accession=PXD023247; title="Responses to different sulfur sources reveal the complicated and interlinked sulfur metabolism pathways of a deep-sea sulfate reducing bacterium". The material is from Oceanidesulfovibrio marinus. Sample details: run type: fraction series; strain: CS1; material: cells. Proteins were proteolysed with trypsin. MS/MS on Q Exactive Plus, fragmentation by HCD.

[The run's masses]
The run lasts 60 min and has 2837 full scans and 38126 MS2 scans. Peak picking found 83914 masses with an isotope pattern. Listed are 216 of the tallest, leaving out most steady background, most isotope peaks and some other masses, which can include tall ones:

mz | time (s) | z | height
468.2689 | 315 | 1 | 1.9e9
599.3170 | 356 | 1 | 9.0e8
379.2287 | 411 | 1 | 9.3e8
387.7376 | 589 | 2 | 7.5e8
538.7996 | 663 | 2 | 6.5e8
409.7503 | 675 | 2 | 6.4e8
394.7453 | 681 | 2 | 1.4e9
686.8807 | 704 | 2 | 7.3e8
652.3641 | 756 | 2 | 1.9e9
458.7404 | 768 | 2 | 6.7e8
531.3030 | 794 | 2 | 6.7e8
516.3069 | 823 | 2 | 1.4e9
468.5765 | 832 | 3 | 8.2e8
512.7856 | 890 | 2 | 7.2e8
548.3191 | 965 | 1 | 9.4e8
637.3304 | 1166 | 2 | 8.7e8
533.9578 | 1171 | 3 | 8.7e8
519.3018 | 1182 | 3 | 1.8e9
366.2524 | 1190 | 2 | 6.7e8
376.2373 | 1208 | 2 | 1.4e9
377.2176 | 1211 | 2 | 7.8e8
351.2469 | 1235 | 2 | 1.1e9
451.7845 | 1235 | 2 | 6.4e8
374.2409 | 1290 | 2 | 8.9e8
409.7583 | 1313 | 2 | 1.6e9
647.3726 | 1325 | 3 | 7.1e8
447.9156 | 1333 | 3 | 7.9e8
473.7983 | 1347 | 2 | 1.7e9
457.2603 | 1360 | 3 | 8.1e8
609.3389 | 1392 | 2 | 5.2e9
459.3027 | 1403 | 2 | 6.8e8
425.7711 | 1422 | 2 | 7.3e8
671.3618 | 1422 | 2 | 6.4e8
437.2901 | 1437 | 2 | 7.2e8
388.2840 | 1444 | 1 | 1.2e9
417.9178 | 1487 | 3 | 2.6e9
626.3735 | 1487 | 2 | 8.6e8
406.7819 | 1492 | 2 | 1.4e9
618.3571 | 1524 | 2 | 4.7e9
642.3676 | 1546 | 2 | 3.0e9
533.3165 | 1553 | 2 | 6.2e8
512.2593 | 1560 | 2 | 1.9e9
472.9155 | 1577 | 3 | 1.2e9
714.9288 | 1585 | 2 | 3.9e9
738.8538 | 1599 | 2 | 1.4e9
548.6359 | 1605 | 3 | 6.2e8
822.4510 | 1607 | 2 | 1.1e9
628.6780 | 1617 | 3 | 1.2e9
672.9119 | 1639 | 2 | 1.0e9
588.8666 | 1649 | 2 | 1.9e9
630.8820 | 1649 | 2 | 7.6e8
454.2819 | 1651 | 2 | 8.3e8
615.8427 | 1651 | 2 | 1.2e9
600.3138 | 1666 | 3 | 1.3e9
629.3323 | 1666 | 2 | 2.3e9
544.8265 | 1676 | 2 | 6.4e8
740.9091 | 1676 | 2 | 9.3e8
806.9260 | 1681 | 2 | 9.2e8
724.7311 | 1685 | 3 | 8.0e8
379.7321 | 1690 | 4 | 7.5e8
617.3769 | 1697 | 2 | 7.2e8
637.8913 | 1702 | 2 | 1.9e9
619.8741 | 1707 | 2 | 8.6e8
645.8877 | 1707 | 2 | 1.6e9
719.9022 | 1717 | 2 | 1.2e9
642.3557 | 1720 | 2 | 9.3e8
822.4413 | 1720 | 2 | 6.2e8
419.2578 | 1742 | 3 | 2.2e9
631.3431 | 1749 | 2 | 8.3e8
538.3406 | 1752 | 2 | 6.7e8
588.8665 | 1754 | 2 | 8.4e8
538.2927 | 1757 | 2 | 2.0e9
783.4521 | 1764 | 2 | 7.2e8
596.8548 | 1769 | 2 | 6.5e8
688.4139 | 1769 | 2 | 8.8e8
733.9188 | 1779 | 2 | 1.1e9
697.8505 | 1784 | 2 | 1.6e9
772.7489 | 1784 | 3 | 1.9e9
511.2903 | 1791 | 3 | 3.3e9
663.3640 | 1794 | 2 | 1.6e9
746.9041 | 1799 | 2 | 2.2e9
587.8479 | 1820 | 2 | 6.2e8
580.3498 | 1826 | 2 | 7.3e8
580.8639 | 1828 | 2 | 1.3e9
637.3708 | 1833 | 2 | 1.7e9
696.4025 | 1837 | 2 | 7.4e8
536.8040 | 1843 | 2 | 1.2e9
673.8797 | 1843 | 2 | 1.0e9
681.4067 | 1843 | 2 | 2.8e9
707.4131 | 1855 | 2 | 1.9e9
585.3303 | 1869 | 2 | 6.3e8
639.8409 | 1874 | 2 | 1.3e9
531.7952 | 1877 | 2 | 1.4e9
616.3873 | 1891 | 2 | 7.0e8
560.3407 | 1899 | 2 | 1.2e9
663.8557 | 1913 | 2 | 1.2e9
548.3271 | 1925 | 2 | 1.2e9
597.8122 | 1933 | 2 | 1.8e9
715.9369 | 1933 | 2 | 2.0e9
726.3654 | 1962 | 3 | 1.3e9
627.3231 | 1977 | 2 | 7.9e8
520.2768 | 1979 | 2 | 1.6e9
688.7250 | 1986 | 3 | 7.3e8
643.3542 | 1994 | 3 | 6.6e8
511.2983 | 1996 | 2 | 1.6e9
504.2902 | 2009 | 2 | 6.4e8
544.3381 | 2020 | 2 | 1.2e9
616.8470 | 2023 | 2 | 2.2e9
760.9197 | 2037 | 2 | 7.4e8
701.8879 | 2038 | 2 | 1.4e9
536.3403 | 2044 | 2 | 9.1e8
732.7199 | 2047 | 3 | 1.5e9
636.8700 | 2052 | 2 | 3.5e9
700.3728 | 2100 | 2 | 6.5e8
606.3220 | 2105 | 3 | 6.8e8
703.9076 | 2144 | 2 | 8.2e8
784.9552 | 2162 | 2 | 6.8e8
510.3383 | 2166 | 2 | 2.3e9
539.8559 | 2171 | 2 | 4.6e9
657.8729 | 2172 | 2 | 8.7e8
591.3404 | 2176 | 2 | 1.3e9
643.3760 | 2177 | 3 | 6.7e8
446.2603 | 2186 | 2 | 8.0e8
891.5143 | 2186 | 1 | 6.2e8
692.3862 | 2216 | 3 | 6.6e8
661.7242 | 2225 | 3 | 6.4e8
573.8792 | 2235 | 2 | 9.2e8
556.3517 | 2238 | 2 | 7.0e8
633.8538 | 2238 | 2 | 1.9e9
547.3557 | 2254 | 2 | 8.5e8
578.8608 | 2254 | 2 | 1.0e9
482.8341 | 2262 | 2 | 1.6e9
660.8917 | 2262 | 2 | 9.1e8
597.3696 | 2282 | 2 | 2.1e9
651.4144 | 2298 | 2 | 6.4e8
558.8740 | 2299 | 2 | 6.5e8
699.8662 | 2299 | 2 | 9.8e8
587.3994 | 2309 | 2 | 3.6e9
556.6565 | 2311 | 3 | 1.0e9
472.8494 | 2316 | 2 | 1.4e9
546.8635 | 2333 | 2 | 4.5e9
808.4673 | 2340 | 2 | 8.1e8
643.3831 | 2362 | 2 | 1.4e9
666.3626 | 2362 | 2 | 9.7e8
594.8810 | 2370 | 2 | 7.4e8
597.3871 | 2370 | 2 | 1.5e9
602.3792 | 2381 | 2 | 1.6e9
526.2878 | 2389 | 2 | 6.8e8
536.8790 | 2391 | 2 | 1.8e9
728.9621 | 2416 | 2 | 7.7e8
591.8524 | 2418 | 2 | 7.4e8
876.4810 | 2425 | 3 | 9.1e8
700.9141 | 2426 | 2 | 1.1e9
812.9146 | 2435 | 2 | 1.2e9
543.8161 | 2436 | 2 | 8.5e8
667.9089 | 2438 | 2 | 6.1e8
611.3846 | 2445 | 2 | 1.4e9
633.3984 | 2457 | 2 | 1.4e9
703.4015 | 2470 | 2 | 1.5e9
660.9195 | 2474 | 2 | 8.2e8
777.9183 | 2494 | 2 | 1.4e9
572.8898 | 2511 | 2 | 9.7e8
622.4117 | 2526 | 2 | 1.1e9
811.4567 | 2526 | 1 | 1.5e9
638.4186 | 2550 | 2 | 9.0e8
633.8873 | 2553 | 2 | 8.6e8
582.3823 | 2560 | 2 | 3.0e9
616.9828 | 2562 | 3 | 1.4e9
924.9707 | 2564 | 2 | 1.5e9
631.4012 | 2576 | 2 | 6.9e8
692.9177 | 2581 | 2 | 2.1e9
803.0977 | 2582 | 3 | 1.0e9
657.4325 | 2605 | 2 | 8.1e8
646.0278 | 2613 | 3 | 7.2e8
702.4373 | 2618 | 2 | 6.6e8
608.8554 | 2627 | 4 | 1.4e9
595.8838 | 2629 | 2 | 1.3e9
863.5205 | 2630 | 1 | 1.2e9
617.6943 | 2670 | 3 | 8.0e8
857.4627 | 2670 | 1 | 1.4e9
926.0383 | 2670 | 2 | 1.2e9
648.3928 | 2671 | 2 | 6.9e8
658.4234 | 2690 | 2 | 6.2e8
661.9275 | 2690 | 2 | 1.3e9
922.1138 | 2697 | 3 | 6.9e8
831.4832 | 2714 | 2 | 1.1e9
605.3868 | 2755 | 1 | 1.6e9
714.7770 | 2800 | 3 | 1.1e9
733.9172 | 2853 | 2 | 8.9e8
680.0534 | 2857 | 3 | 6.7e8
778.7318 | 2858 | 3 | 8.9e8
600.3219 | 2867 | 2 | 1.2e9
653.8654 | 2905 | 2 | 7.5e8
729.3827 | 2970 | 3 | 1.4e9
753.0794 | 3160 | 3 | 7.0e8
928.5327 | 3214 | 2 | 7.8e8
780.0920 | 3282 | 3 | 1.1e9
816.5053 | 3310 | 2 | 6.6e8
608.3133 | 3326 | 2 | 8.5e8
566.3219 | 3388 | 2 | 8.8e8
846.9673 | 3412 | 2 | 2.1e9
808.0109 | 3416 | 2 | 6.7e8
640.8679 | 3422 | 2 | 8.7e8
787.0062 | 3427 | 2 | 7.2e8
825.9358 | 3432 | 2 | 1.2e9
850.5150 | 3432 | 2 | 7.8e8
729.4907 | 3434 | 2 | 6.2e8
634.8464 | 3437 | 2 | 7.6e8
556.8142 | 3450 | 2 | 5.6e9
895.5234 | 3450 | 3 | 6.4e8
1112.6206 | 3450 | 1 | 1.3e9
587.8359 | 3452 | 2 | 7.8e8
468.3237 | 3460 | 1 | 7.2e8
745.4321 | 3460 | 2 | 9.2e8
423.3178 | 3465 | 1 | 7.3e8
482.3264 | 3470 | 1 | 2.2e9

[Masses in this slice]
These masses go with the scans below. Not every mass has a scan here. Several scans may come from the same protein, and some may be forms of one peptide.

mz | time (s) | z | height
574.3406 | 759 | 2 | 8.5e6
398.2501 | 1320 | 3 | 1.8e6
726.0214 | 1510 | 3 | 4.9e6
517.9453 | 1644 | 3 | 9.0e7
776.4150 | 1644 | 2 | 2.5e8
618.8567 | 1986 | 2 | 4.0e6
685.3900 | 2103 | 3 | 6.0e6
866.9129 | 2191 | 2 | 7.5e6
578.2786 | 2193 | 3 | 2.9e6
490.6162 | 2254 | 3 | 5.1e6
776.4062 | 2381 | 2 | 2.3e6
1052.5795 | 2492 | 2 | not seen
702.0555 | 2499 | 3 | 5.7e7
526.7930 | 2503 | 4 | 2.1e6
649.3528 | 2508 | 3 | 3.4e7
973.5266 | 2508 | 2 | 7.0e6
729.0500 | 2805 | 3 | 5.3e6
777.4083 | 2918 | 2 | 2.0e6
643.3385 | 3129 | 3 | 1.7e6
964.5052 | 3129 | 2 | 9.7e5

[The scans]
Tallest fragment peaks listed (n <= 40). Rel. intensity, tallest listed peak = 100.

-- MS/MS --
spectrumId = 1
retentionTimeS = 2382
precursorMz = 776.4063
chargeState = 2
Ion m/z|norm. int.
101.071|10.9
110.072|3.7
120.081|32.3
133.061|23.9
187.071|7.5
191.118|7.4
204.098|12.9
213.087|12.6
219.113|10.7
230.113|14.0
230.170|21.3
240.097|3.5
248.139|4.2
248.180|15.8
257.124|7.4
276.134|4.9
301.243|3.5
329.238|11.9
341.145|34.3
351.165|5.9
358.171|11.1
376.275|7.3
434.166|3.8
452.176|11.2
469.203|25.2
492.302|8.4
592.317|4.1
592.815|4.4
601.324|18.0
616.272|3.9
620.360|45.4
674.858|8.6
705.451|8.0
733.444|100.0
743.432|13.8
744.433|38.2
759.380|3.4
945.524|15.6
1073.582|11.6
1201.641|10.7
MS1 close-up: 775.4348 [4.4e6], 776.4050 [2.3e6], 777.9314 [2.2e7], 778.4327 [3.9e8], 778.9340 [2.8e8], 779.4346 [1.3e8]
Rank 1: (+229.16)-VYQLPDQQFAN
Match confidence: 0.99
Source protein: Carbohydrate ABC transporter substrate-binding protein (DQK91_16830, A0A6P1ZCR0)
Marked peaks:
- 101.071: Q immonium
- 120.081: F immonium
- 133.061: y(1)
- 187.071: y(2)-17
- 191.118: int. FA-28
- 204.098: y(2)
- 213.087: int. PD
- 219.113: int. FA
- 230.170: intact tag
- 248.139: int. QF-28
- 257.124: int. QQ
- 276.134: int. QF
- 301.243: a(1)
- 329.238: b(1)
- 341.145: int. PDQ
- 351.165: y(3)
- 469.203: int. PDQQ
- 492.302: b(2)
- 616.272: int. PDQQF
- 620.360: b(3)
- 705.451: a(4)
- 733.444: b(4)
- 945.524: b(6)
- 1073.582: b(7)
- 1201.641: b(8)

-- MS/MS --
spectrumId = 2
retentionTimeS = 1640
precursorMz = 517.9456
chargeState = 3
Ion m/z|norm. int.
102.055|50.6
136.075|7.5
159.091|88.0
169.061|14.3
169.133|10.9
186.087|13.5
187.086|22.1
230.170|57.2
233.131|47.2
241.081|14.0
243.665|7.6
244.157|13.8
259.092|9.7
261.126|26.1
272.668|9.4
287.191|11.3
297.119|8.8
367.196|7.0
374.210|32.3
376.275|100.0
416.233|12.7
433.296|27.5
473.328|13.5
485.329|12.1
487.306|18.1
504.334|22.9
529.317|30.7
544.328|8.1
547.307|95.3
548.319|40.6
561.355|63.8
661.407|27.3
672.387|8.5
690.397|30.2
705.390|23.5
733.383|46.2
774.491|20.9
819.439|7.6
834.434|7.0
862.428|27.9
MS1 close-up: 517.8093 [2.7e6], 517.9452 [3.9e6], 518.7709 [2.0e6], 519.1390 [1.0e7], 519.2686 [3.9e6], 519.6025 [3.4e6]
Rank 1: (+229.16)-GPYWEEGQK(+229.16)
Match confidence: 0.99
Source protein: Carbohydrate ABC transporter substrate-binding protein (DQK91_16830, A0A6P1ZCR0)
Marked peaks:
- 102.055: E immonium
- 136.075: Y immonium
- 159.091: W immonium
- 186.087: int. GQ
- 230.170: intact tag
- 241.081: int. EE-18
- 244.157: y(2)-17^2+
- 259.092: int. EE
- 272.668: y(3)-17^2+
- 287.191: b(1)
- 376.275: y(1)
- 487.306: y(2)-17
- 504.334: y(2)
- 544.328: y(3)-17
- 547.307: b(3)
- 561.355: y(3)
- 672.387: y(4)-18
- 690.397: y(4)
- 705.390: a(4)
- 733.383: b(4)
- 819.439: y(5)
- 834.434: a(5)
- 862.428: b(5)

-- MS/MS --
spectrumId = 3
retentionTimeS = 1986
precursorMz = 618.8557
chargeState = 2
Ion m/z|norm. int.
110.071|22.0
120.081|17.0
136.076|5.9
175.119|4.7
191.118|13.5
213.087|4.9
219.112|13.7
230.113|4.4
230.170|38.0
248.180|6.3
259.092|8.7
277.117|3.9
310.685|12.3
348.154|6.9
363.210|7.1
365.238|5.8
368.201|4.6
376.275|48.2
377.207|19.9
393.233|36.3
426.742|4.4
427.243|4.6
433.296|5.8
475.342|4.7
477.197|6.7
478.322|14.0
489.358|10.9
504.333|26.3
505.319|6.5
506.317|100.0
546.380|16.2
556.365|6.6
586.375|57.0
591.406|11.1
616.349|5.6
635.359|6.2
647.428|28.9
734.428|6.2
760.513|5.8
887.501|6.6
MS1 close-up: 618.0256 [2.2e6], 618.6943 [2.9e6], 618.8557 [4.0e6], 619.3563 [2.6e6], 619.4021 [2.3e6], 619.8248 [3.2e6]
Rank 1: AFEEITGIK(+229.16)
Match confidence: 0.99
Source protein: Carbohydrate ABC transporter substrate-binding protein (DQK91_16830, A0A6P1ZCR0)
Marked peaks:
- 120.081: F immonium
- 191.118: a(2)
- 219.112: b(2)
- 230.170: intact tag
- 348.154: b(3)
- 376.275: y(1)
- 477.197: b(4)
- 489.358: y(2)
- 546.380: y(3)
- 647.428: y(4)
- 760.513: y(5)

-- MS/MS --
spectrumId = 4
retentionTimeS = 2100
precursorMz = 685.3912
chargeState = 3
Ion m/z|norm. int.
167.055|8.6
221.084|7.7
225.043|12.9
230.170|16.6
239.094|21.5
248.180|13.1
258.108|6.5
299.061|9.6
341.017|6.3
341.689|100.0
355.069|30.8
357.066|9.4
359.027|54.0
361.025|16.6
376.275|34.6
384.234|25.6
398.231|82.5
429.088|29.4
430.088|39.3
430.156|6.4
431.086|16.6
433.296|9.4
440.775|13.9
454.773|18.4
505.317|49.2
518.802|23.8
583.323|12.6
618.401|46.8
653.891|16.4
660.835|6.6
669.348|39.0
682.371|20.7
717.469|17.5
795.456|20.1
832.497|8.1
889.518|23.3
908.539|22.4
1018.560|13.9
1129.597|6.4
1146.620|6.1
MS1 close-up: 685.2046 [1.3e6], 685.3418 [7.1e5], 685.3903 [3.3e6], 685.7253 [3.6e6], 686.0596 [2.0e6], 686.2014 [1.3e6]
Rank 1: (+229.16)-VTHDLIQEGDVIEK(+229.16)
Match confidence: 0.99
Source protein: Carbohydrate ABC transporter substrate-binding protein (DQK91_16830, A0A6P1ZCR0)
Marked peaks:
- 230.170: intact tag
- 258.108: int. QE
- 341.689: b(4)^2+
- 376.275: y(1)
- 398.231: b(5)^2+
- 430.156: int. QEGD
- 454.773: b(6)^2+
- 505.317: y(2)
- 518.802: b(7)^2+
- 583.323: b(8)^2+
- 618.401: y(3)
- 660.835: b(10)-17^2+
- 669.348: b(10)^2+
- 682.371: b(4)
- 717.469: y(4)
- 795.456: b(5)
- 832.497: y(5)
- 889.518: y(6)
- 908.539: b(6)
- 1018.560: y(7)
- 1129.597: y(8)-17
- 1146.620: y(8)

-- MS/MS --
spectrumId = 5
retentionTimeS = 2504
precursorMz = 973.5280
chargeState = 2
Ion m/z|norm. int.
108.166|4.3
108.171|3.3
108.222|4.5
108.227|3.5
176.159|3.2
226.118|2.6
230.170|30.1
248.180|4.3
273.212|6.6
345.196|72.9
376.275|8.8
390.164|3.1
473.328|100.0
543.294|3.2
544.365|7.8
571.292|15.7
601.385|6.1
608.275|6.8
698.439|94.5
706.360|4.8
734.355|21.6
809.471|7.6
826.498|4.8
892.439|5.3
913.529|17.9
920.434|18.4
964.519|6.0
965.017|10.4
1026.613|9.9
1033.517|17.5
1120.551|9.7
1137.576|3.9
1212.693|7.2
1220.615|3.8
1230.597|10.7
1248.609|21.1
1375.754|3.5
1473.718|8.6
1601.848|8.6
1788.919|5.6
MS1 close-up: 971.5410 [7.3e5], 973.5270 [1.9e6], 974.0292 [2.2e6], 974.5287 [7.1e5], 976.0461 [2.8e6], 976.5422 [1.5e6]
Rank 1: (+229.16)-DPEYWLSQPGAPK(+229.16)
Match confidence: 0.99
Source protein: Carbohydrate ABC transporter substrate-binding protein (DQK91_16830, A0A6P1ZCR0)
Marked peaks:
- 226.118: int. QP
- 230.170: intact tag
- 345.196: b(1)
- 376.275: y(1)
- 390.164: int. PEY
- 473.328: y(2)
- 543.294: a(3)
- 544.365: y(3)
- 571.292: b(3)
- 601.385: y(4)
- 698.439: y(5)
- 706.360: a(4)
- 734.355: b(4)
- 809.471: y(6)-17
- 826.498: y(6)
- 892.439: a(5)
- 913.529: y(7)
- 920.434: b(5)
- 964.519: p-18^2+
- 965.017: p-17^2+
- 1026.613: y(8)
- 1033.517: b(6)
- 1120.551: b(7)
- 1212.693: y(9)
- 1220.615: a(8)
- 1230.597: b(8)-18
- 1248.609: b(8)
- 1375.754: y(10)
- 1473.718: b(11)
- 1601.848: y(12)

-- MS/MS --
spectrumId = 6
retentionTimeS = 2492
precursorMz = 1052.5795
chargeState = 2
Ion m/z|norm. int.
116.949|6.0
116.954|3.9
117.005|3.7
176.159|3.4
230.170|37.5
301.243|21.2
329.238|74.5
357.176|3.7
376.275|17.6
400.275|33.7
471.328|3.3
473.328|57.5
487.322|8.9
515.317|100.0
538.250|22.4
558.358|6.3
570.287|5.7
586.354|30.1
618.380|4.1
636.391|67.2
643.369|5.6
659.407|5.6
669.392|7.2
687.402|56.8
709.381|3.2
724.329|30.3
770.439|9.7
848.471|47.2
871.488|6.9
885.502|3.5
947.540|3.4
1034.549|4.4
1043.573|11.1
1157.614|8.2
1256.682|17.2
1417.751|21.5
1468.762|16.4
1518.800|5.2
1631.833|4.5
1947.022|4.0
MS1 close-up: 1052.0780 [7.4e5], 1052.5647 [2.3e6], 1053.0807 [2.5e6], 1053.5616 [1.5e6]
Rank 1: (+229.16)-VAWTPTGTNVPDYPK(+229.16)
Match confidence: 0.99
Source protein: Carbohydrate ABC transporter substrate-binding protein (DQK91_16830, A0A6P1ZCR0)
Marked peaks:
- 230.170: intact tag
- 301.243: a(1)
- 329.238: b(1)
- 357.176: int. TPTG
- 376.275: y(1)
- 400.275: b(2)
- 473.328: y(2)
- 558.358: a(3)
- 570.287: int. PTGTNV
- 586.354: b(3)
- 618.380: y(3)-18
- 636.391: y(3)
- 659.407: a(4)
- 669.392: b(4)-18
- 687.402: b(4)
- 709.381: y(11)^2+
- 848.471: y(5)
- 885.502: b(6)
- 947.540: y(6)
- 1043.573: b(8)
- 1157.614: b(9)
- 1256.682: b(10)
- 1417.751: y(11)
- 1468.762: b(12)
- 1518.800: y(12)
- 1631.833: b(13)

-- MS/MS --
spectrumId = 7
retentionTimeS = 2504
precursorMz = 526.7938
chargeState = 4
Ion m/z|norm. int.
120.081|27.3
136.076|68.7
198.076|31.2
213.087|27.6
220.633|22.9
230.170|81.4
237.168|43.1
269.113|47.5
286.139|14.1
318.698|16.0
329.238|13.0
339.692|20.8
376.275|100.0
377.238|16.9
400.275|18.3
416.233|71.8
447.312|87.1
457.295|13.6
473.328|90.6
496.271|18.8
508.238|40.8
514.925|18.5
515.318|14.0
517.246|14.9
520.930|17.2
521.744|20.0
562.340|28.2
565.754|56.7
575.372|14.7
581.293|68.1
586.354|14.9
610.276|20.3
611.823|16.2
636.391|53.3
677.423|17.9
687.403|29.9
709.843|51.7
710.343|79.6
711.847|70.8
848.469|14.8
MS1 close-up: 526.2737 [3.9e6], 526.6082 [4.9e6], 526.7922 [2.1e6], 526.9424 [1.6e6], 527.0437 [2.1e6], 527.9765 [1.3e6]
The same neutral mass as scan 6, in a different charge state and at about the same time. The peaks in common include scan 6's b(1), b(2), b(3), b(4), y(1), y(2), y(3) and y(5).
Rank 1: (+229.16)-VAWTPTGTNVPDYPK(+229.16)
Match confidence: 0.99
Source protein: Carbohydrate ABC transporter substrate-binding protein (DQK91_16830, A0A6P1ZCR0)
Marked peaks:
- 136.076: Y immonium
- 230.170: intact tag
- 237.168: y(2)^2+
- 318.698: y(3)^2+
- 329.238: b(1)
- 376.275: y(1)
- 400.275: b(2)
- 473.328: y(2)
- 586.354: b(3)
- 636.391: y(3)
- 687.403: b(4)
- 848.469: y(5)

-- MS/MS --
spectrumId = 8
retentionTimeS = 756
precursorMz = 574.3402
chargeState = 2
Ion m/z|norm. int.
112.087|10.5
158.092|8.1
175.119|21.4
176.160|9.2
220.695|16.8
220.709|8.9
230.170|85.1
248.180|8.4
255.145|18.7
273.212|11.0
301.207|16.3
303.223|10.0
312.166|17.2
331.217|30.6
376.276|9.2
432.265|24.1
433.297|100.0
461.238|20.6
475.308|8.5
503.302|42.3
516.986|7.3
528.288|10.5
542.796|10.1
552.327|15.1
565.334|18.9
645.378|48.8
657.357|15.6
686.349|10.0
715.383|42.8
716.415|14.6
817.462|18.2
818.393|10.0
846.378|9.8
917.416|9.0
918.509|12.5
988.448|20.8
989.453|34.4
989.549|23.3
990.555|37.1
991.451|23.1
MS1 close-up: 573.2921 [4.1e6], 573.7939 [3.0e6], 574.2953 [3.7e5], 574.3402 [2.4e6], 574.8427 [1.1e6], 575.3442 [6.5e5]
Rank 1: (+229.16)-TTAPDGK(+229.16)
Match confidence: 0.95
Source protein: Carbohydrate ABC transporter substrate-binding protein (DQK91_16830, A0A6P1ZCR0)
Marked peaks:
- 230.170: intact tag
- 303.223: a(1)
- 331.217: b(1)
- 376.276: y(1)
- 432.265: b(2)
- 433.297: y(2)
- 475.308: a(3)
- 503.302: b(3)
- 565.334: p-18^2+
- 645.378: y(4)
- 715.383: b(5)
- 716.415: y(5)
- 817.462: y(6)

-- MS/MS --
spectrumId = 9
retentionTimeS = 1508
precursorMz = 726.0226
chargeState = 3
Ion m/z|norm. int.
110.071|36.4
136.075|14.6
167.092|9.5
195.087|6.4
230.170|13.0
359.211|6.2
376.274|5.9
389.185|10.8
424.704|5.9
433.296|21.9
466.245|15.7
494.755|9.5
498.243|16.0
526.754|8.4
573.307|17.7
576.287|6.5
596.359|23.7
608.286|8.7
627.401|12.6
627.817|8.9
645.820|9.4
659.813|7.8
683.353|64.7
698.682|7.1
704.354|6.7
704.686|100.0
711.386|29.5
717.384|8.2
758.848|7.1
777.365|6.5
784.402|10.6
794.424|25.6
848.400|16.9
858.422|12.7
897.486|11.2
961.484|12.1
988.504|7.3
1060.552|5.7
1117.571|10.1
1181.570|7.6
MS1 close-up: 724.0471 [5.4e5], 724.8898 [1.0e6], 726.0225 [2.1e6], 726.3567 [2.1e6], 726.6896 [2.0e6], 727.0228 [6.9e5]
Rank 1: (+229.16)-EVDGM(+15.99)AIYGHM(+15.99)DYGK(+229.16)
Match confidence: 0.99
Source protein: Carbohydrate ABC transporter substrate-binding protein (DQK91_16830, A0A6P1ZCR0)
Marked peaks:
- 110.071: H immonium
- 136.075: Y immonium
- 167.092: int. GH-28
- 195.087: int. GH
- 230.170: intact tag
- 359.211: b(1)
- 376.274: y(1)
- 389.185: int. GM(+15.99)AI
- 433.296: y(2)
- 466.245: y(6)-64^2+
- 494.755: y(7)-64^2+
- 498.243: y(6)^2+
- 526.754: y(7)^2+
- 573.307: b(3)
- 576.287: y(8)-64^2+
- 596.359: y(3)
- 608.286: y(8)^2+
- 659.813: b(10)^2+
- 704.686: p-64^3+
- 711.386: y(4)
- 777.365: b(5)
- 784.402: b(6)-64
- 794.424: y(5)-64
- 848.400: b(6)
- 858.422: y(5)
- 897.486: b(7)-64
- 961.484: b(7)
- 988.504: y(7)-64
- 1060.552: b(8)-64
- 1117.571: b(9)-64
- 1181.570: b(9)

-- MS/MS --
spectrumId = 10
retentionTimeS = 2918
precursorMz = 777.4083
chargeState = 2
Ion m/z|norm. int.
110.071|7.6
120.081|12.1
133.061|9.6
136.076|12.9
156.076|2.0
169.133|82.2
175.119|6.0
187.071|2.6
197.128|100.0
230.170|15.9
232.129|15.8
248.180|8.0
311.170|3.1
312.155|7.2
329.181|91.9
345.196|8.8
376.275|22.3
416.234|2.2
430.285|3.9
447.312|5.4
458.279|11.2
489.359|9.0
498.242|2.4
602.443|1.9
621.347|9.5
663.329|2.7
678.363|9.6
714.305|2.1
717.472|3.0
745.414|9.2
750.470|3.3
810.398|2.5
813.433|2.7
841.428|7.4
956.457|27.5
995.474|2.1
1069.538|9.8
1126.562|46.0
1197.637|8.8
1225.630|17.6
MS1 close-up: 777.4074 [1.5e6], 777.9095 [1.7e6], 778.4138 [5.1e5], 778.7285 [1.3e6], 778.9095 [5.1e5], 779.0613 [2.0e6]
Rank 1: (+229.16)-DIYGYDLGVPVN
Match confidence: 0.99
Source protein: Carbohydrate ABC transporter substrate-binding protein (DQK91_16830, A0A6P1ZCR0)
Marked peaks:
- 133.061: y(1)
- 136.076: Y immonium
- 169.133: int. VP-28
- 197.128: int. VP
- 230.170: intact tag
- 232.129: y(2)
- 311.170: y(3)-18
- 312.155: y(3)-17
- 329.181: y(3)
- 345.196: b(1)
- 430.285: a(2)
- 458.279: b(2)
- 621.347: b(3)
- 678.363: b(4)
- 813.433: a(5)
- 841.428: b(5)
- 956.457: b(6)
- 1069.538: b(7)
- 1126.562: b(8)
- 1197.637: a(9)
- 1225.630: b(9)

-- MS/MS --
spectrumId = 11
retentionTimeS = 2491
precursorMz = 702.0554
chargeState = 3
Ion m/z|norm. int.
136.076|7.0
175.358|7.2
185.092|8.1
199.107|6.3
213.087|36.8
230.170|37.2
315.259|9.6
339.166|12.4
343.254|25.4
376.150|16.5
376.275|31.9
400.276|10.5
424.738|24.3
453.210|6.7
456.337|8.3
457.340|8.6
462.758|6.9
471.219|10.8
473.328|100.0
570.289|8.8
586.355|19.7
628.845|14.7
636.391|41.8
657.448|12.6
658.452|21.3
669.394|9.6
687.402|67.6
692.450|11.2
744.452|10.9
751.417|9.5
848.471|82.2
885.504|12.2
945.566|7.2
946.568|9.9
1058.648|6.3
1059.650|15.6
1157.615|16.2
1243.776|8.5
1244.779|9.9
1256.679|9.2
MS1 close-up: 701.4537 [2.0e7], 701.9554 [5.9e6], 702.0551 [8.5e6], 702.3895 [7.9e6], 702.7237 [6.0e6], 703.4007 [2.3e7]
The same neutral mass as scan 6, at another charge and at about the same time. Shared peaks include that scan's b(4), b(6), b(9), b(10), y(1), y(2), y(3) and y(5).
Rank 1: (+229.16)-VAWTPTGTNVPDYPK(+229.16)
Match confidence: 0.99
Source protein: Carbohydrate ABC transporter substrate-binding protein (DQK91_16830, A0A6P1ZCR0)
Marked peaks:
- 136.076: Y immonium
- 185.092: int. PD-28
- 199.107: int. TP
- 213.087: int. PD
- 230.170: intact tag
- 376.150: int. PDY
- 376.275: y(1)
- 400.276: b(2)
- 424.738: y(5)^2+
- 471.219: int. PTGTN
- 473.328: y(2)
- 570.289: int. PTGTNV
- 586.355: b(3)
- 636.391: y(3)
- 669.394: b(4)-18
- 687.402: b(4)
- 751.417: y(4)
- 848.471: y(5)
- 885.504: b(6)
- 1157.615: b(9)
- 1256.679: b(10)

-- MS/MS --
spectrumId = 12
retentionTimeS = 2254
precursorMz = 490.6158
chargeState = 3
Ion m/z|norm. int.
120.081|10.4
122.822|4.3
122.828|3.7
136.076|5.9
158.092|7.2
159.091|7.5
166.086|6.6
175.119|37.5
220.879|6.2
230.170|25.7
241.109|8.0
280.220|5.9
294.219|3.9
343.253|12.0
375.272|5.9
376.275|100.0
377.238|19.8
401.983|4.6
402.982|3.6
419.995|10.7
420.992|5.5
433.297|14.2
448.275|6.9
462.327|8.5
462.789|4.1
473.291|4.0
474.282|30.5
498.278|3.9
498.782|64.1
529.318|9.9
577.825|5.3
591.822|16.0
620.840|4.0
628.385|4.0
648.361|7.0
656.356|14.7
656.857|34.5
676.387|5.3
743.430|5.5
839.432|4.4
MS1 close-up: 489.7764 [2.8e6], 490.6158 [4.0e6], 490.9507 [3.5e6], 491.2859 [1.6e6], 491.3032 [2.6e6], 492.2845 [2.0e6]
Rank 1: (+229.16)-K(+229.16)YMDWLR
Match confidence: 0.95
Source protein: Carbohydrate ABC transporter substrate-binding protein (DQK91_16830, A0A6P1ZCR0)
Marked peaks:
- 136.076: Y immonium
- 158.092: y(1)-17
- 159.091: W immonium
- 175.119: y(1)
- 230.170: intact tag
- 294.219: b(1)^2+
- 474.282: y(3)
- 498.782: b(4)^2+
- 591.822: b(5)^2+
- 648.361: b(6)^2+

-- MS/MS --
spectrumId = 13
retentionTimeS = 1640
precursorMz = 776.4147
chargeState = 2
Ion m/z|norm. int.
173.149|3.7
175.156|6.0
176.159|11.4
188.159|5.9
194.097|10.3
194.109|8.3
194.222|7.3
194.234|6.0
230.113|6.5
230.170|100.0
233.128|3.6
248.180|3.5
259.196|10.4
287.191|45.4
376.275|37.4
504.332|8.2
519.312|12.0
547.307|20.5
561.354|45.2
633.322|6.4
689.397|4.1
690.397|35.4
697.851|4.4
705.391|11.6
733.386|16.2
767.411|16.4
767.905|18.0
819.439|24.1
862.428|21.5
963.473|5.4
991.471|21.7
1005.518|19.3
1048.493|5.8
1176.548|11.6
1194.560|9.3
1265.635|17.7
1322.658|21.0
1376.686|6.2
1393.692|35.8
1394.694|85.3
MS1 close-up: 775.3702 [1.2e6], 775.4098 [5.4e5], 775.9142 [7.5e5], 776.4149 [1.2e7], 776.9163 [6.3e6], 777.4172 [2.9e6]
The same neutral mass as scan 2, at another charge and at about the same time. Recurring here: that scan's b(3), b(4), b(5), y(1), y(2), y(3), y(4) and y(5).
Rank 1: (+229.16)-GPYWEEGQK(+229.16)
Match confidence: 0.99
Source protein: Carbohydrate ABC transporter substrate-binding protein (DQK91_16830, A0A6P1ZCR0)
Marked peaks:
- 230.170: intact tag
- 259.196: a(1)
- 287.191: b(1)
- 376.275: y(1)
- 504.332: y(2)
- 519.312: a(3)
- 547.307: b(3)
- 561.354: y(3)
- 633.322: y(8)^2+
- 690.397: y(4)
- 705.391: a(4)
- 733.386: b(4)
- 767.411: p-18^2+
- 767.905: p-17^2+
- 819.439: y(5)
- 862.428: b(5)
- 963.473: a(6)
- 991.471: b(6)
- 1005.518: y(6)
- 1048.493: b(7)
- 1176.548: b(8)
- 1265.635: y(8)

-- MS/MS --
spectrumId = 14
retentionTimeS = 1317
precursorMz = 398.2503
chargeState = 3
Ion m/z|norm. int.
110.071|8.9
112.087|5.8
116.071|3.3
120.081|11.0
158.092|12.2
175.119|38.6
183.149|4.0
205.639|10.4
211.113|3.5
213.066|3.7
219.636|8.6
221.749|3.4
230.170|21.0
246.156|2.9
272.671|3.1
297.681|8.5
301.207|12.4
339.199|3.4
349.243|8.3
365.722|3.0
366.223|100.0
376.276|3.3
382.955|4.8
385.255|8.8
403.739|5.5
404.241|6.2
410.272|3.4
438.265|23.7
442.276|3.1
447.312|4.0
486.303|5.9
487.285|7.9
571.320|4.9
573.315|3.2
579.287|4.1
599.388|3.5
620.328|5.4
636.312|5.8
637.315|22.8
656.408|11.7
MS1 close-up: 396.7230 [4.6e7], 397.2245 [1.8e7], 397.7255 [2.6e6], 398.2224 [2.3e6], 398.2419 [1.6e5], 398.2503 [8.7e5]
Rank 1: (+229.16)-AHVGLTPIR
Match confidence: 0.99
Source protein: Carbohydrate ABC transporter substrate-binding protein (DQK91_16830, A0A6P1ZCR0)
Marked peaks:
- 110.071: H immonium
- 112.087: R-17 immonium
- 158.092: y(1)-17
- 175.119: y(1)
- 219.636: b(2)^2+
- 230.170: intact tag
- 297.681: b(4)^2+
- 301.207: b(1)
- 385.255: y(3)
- 410.272: a(2)
- 438.265: b(2)
- 486.303: y(4)
- 599.388: y(5)
- 656.408: y(6)

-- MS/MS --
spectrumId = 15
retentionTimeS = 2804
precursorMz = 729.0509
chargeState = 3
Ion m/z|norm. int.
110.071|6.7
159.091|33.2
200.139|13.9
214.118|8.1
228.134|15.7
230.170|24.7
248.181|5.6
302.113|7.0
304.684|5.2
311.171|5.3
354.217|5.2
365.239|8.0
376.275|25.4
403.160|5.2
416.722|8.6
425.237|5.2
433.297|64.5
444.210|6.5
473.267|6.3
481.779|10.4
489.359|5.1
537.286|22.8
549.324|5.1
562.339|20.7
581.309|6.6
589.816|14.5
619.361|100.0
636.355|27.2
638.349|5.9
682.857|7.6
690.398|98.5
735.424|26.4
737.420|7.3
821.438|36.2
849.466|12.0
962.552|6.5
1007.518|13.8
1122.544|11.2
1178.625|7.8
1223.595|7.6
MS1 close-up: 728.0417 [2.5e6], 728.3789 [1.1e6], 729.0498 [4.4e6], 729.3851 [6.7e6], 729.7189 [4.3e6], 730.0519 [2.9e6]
Rank 1: (+229.16)-SGYVVNLTDWMAGEGK(+229.16)
Match confidence: 0.99
Source protein: Carbohydrate ABC transporter substrate-binding protein (DQK91_16830, A0A6P1ZCR0)
Marked peaks:
- 159.091: W immonium
- 200.139: int. NL-28
- 214.118: int. VN
- 228.134: int. NL
- 230.170: intact tag
- 302.113: int. DW
- 376.275: y(1)
- 403.160: int. TDW
- 433.297: y(2)
- 444.210: int. NLTD
- 537.286: b(3)
- 562.339: y(3)
- 619.361: y(4)
- 636.355: b(4)
- 690.398: y(5)
- 735.424: b(5)
- 821.438: y(6)
- 849.466: b(6)
- 962.552: b(7)
- 1007.518: y(7)
- 1122.544: y(8)
- 1178.625: b(9)
- 1223.595: y(9)

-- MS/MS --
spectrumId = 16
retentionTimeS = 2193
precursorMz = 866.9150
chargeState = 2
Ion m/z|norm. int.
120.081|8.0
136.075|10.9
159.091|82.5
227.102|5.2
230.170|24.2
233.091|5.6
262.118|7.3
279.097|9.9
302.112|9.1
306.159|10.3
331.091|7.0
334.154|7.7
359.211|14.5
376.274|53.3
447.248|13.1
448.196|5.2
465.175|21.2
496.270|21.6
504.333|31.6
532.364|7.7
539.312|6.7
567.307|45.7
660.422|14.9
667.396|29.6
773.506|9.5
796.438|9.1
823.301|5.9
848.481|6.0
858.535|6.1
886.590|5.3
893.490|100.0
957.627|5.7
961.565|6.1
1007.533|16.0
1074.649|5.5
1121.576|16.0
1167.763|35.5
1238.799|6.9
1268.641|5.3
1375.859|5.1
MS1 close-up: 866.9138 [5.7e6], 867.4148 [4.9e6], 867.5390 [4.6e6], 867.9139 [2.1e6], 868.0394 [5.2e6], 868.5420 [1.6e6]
Rank 1: YDWFNNPEYQK(+229.16)
Match confidence: 0.99
Source protein: Carbohydrate ABC transporter substrate-binding protein (DQK91_16830, A0A6P1ZCR0)
Marked peaks:
- 120.081: F immonium
- 136.075: Y immonium
- 159.091: W immonium
- 227.102: int. PE
- 230.170: intact tag
- 262.118: int. FN
- 279.097: b(2)
- 302.112: int. DW
- 306.159: int. WF-28
- 334.154: int. WF
- 376.274: y(1)
- 447.248: y(5)^2+
- 448.196: int. WFN
- 465.175: b(3)
- 504.333: y(2)
- 667.396: y(3)
- 796.438: y(4)
- 823.301: b(6)-17
- 893.490: y(5)
- 1007.533: y(6)
- 1121.576: y(7)
- 1268.641: y(8)

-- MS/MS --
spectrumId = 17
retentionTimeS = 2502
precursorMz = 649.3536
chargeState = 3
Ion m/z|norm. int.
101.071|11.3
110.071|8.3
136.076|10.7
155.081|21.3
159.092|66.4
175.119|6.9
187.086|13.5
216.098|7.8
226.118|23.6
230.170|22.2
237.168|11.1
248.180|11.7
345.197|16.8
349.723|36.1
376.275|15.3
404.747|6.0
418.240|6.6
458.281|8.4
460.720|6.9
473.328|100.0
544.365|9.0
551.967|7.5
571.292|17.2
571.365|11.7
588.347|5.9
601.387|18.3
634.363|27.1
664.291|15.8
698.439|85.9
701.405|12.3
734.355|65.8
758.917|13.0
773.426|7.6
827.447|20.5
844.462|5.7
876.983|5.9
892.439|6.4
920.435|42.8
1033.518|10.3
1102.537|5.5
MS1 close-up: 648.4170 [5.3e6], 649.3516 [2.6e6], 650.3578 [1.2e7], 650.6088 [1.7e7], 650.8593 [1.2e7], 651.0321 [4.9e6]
The same neutral mass as scan 5, at another charge and at about the same time. Shared peaks include scan 5's b(4), b(5), b(6), y(1), y(2), y(3), y(4) and y(5).
Rank 1: (+229.16)-DPEYWLSQPGAPK(+229.16)
Match confidence: 0.99
Source protein: Carbohydrate ABC transporter substrate-binding protein (DQK91_16830, A0A6P1ZCR0)
Marked peaks:
- 101.071: Q immonium
- 136.076: Y immonium
- 155.081: int. PG
- 159.092: W immonium
- 216.098: int. SQ
- 226.118: int. QP
- 230.170: intact tag
- 237.168: y(2)^2+
- 345.197: b(1)
- 349.723: y(5)^2+
- 376.275: y(1)
- 473.328: y(2)
- 544.365: y(3)
- 571.292: b(3)
- 601.387: y(4)
- 698.439: y(5)
- 734.355: b(4)
- 892.439: a(5)
- 920.435: b(5)
- 1033.518: b(6)
- 1102.537: b(7)-18

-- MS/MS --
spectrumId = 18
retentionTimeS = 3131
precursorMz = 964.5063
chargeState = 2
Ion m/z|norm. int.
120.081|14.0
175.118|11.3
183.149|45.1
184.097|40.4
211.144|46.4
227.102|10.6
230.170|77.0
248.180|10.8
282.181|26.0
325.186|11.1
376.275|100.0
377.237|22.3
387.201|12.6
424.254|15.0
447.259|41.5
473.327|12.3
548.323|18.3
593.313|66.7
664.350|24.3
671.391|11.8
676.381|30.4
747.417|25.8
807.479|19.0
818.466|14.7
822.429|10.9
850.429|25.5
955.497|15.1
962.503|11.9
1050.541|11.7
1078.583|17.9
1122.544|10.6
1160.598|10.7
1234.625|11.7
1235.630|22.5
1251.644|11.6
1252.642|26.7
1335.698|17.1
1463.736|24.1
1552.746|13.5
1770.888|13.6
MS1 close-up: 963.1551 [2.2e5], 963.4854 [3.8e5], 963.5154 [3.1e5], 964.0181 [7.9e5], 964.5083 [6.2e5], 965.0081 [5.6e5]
Rank 1: (+229.16)-FTDAWLSMAGAGDK(+229.16)
Match confidence: 0.99
Source protein: Carbohydrate ABC transporter substrate-binding protein (DQK91_16830, A0A6P1ZCR0)
Marked peaks:
- 120.081: F immonium
- 230.170: intact tag
- 376.275: y(1)
- 377.237: b(1)
- 387.201: int. WLS
- 548.323: y(3)
- 593.313: b(3)
- 664.350: b(4)
- 676.381: y(5)
- 747.417: y(6)
- 822.429: a(5)
- 850.429: b(5)
- 955.497: p-18^2+
- 1050.541: b(7)
- 1078.583: y(9)
- 1234.625: b(9)-18
- 1335.698: y(11)
- 1552.746: b(13)

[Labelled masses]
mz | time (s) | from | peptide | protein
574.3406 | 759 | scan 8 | (+229.16)-TTAPDGK(+229.16) | Carbohydrate ABC transporter substrate-binding protein (A0A6P1ZCR0)
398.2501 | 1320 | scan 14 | (+229.16)-AHVGLTPIR | Carbohydrate ABC transporter substrate-binding protein (A0A6P1ZCR0)
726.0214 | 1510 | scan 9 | (+229.16)-EVDGM(+15.99)AIYGHM(+15.99)DYGK(+229.16) | Carbohydrate ABC transporter substrate-binding protein (A0A6P1ZCR0)
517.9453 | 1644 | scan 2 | (+229.16)-GPYWEEGQK(+229.16) | Carbohydrate ABC transporter substrate-binding protein (A0A6P1ZCR0)
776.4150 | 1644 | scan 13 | (+229.16)-GPYWEEGQK(+229.16) | Carbohydrate ABC transporter substrate-binding protein (A0A6P1ZCR0)
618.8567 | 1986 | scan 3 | AFEEITGIK(+229.16) | Carbohydrate ABC transporter substrate-binding protein (A0A6P1ZCR0)
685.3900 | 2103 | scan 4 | (+229.16)-VTHDLIQEGDVIEK(+229.16) | Carbohydrate ABC transporter substrate-binding protein (A0A6P1ZCR0)
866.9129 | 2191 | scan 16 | YDWFNNPEYQK(+229.16) | Carbohydrate ABC transporter substrate-binding protein (A0A6P1ZCR0)
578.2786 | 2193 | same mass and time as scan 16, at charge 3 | YDWFNNPEYQK(+229.16) | Carbohydrate ABC transporter substrate-binding protein (A0A6P1ZCR0)
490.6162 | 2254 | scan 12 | (+229.16)-K(+229.16)YMDWLR | Carbohydrate ABC transporter substrate-binding protein (A0A6P1ZCR0)
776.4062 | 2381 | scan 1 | (+229.16)-VYQLPDQQFAN | Carbohydrate ABC transporter substrate-binding protein (A0A6P1ZCR0)
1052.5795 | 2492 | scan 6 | (+229.16)-VAWTPTGTNVPDYPK(+229.16) | Carbohydrate ABC transporter substrate-binding protein (A0A6P1ZCR0)
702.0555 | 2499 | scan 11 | (+229.16)-VAWTPTGTNVPDYPK(+229.16) | Carbohydrate ABC transporter substrate-binding protein (A0A6P1ZCR0)
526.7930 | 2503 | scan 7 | (+229.16)-VAWTPTGTNVPDYPK(+229.16) | Carbohydrate ABC transporter substrate-binding protein (A0A6P1ZCR0)
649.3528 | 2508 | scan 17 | (+229.16)-DPEYWLSQPGAPK(+229.16) | Carbohydrate ABC transporter substrate-binding protein (A0A6P1ZCR0)
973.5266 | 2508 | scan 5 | (+229.16)-DPEYWLSQPGAPK(+229.16) | Carbohydrate ABC transporter substrate-binding protein (A0A6P1ZCR0)
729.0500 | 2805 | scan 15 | (+229.16)-SGYVVNLTDWMAGEGK(+229.16) | Carbohydrate ABC transporter substrate-binding protein (A0A6P1ZCR0)
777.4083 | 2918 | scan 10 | (+229.16)-DIYGYDLGVPVN | Carbohydrate ABC transporter substrate-binding protein (A0A6P1ZCR0)
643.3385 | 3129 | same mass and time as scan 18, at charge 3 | (+229.16)-FTDAWLSMAGAGDK(+229.16) | Carbohydrate ABC transporter substrate-binding protein (A0A6P1ZCR0)
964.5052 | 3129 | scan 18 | (+229.16)-FTDAWLSMAGAGDK(+229.16) | Carbohydrate ABC transporter substrate-binding protein (A0A6P1ZCR0)

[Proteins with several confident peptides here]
- Scans 1, 2, 3, 4, 5, 6, 7, 8, 9, 10, 11, 12, 13, 14, 15, 16, 17 and 18: 14 peptides of Carbohydrate ABC transporter substrate-binding protein (DQK91_16830, A0A6P1ZCR0). These scans cover residues 92-114, 142-157, 175-192, 198-208, 212-223, 240-254, 263-276, 318-324, 386-394, 434-442, 471-485 and 540-552 of its 580 residues.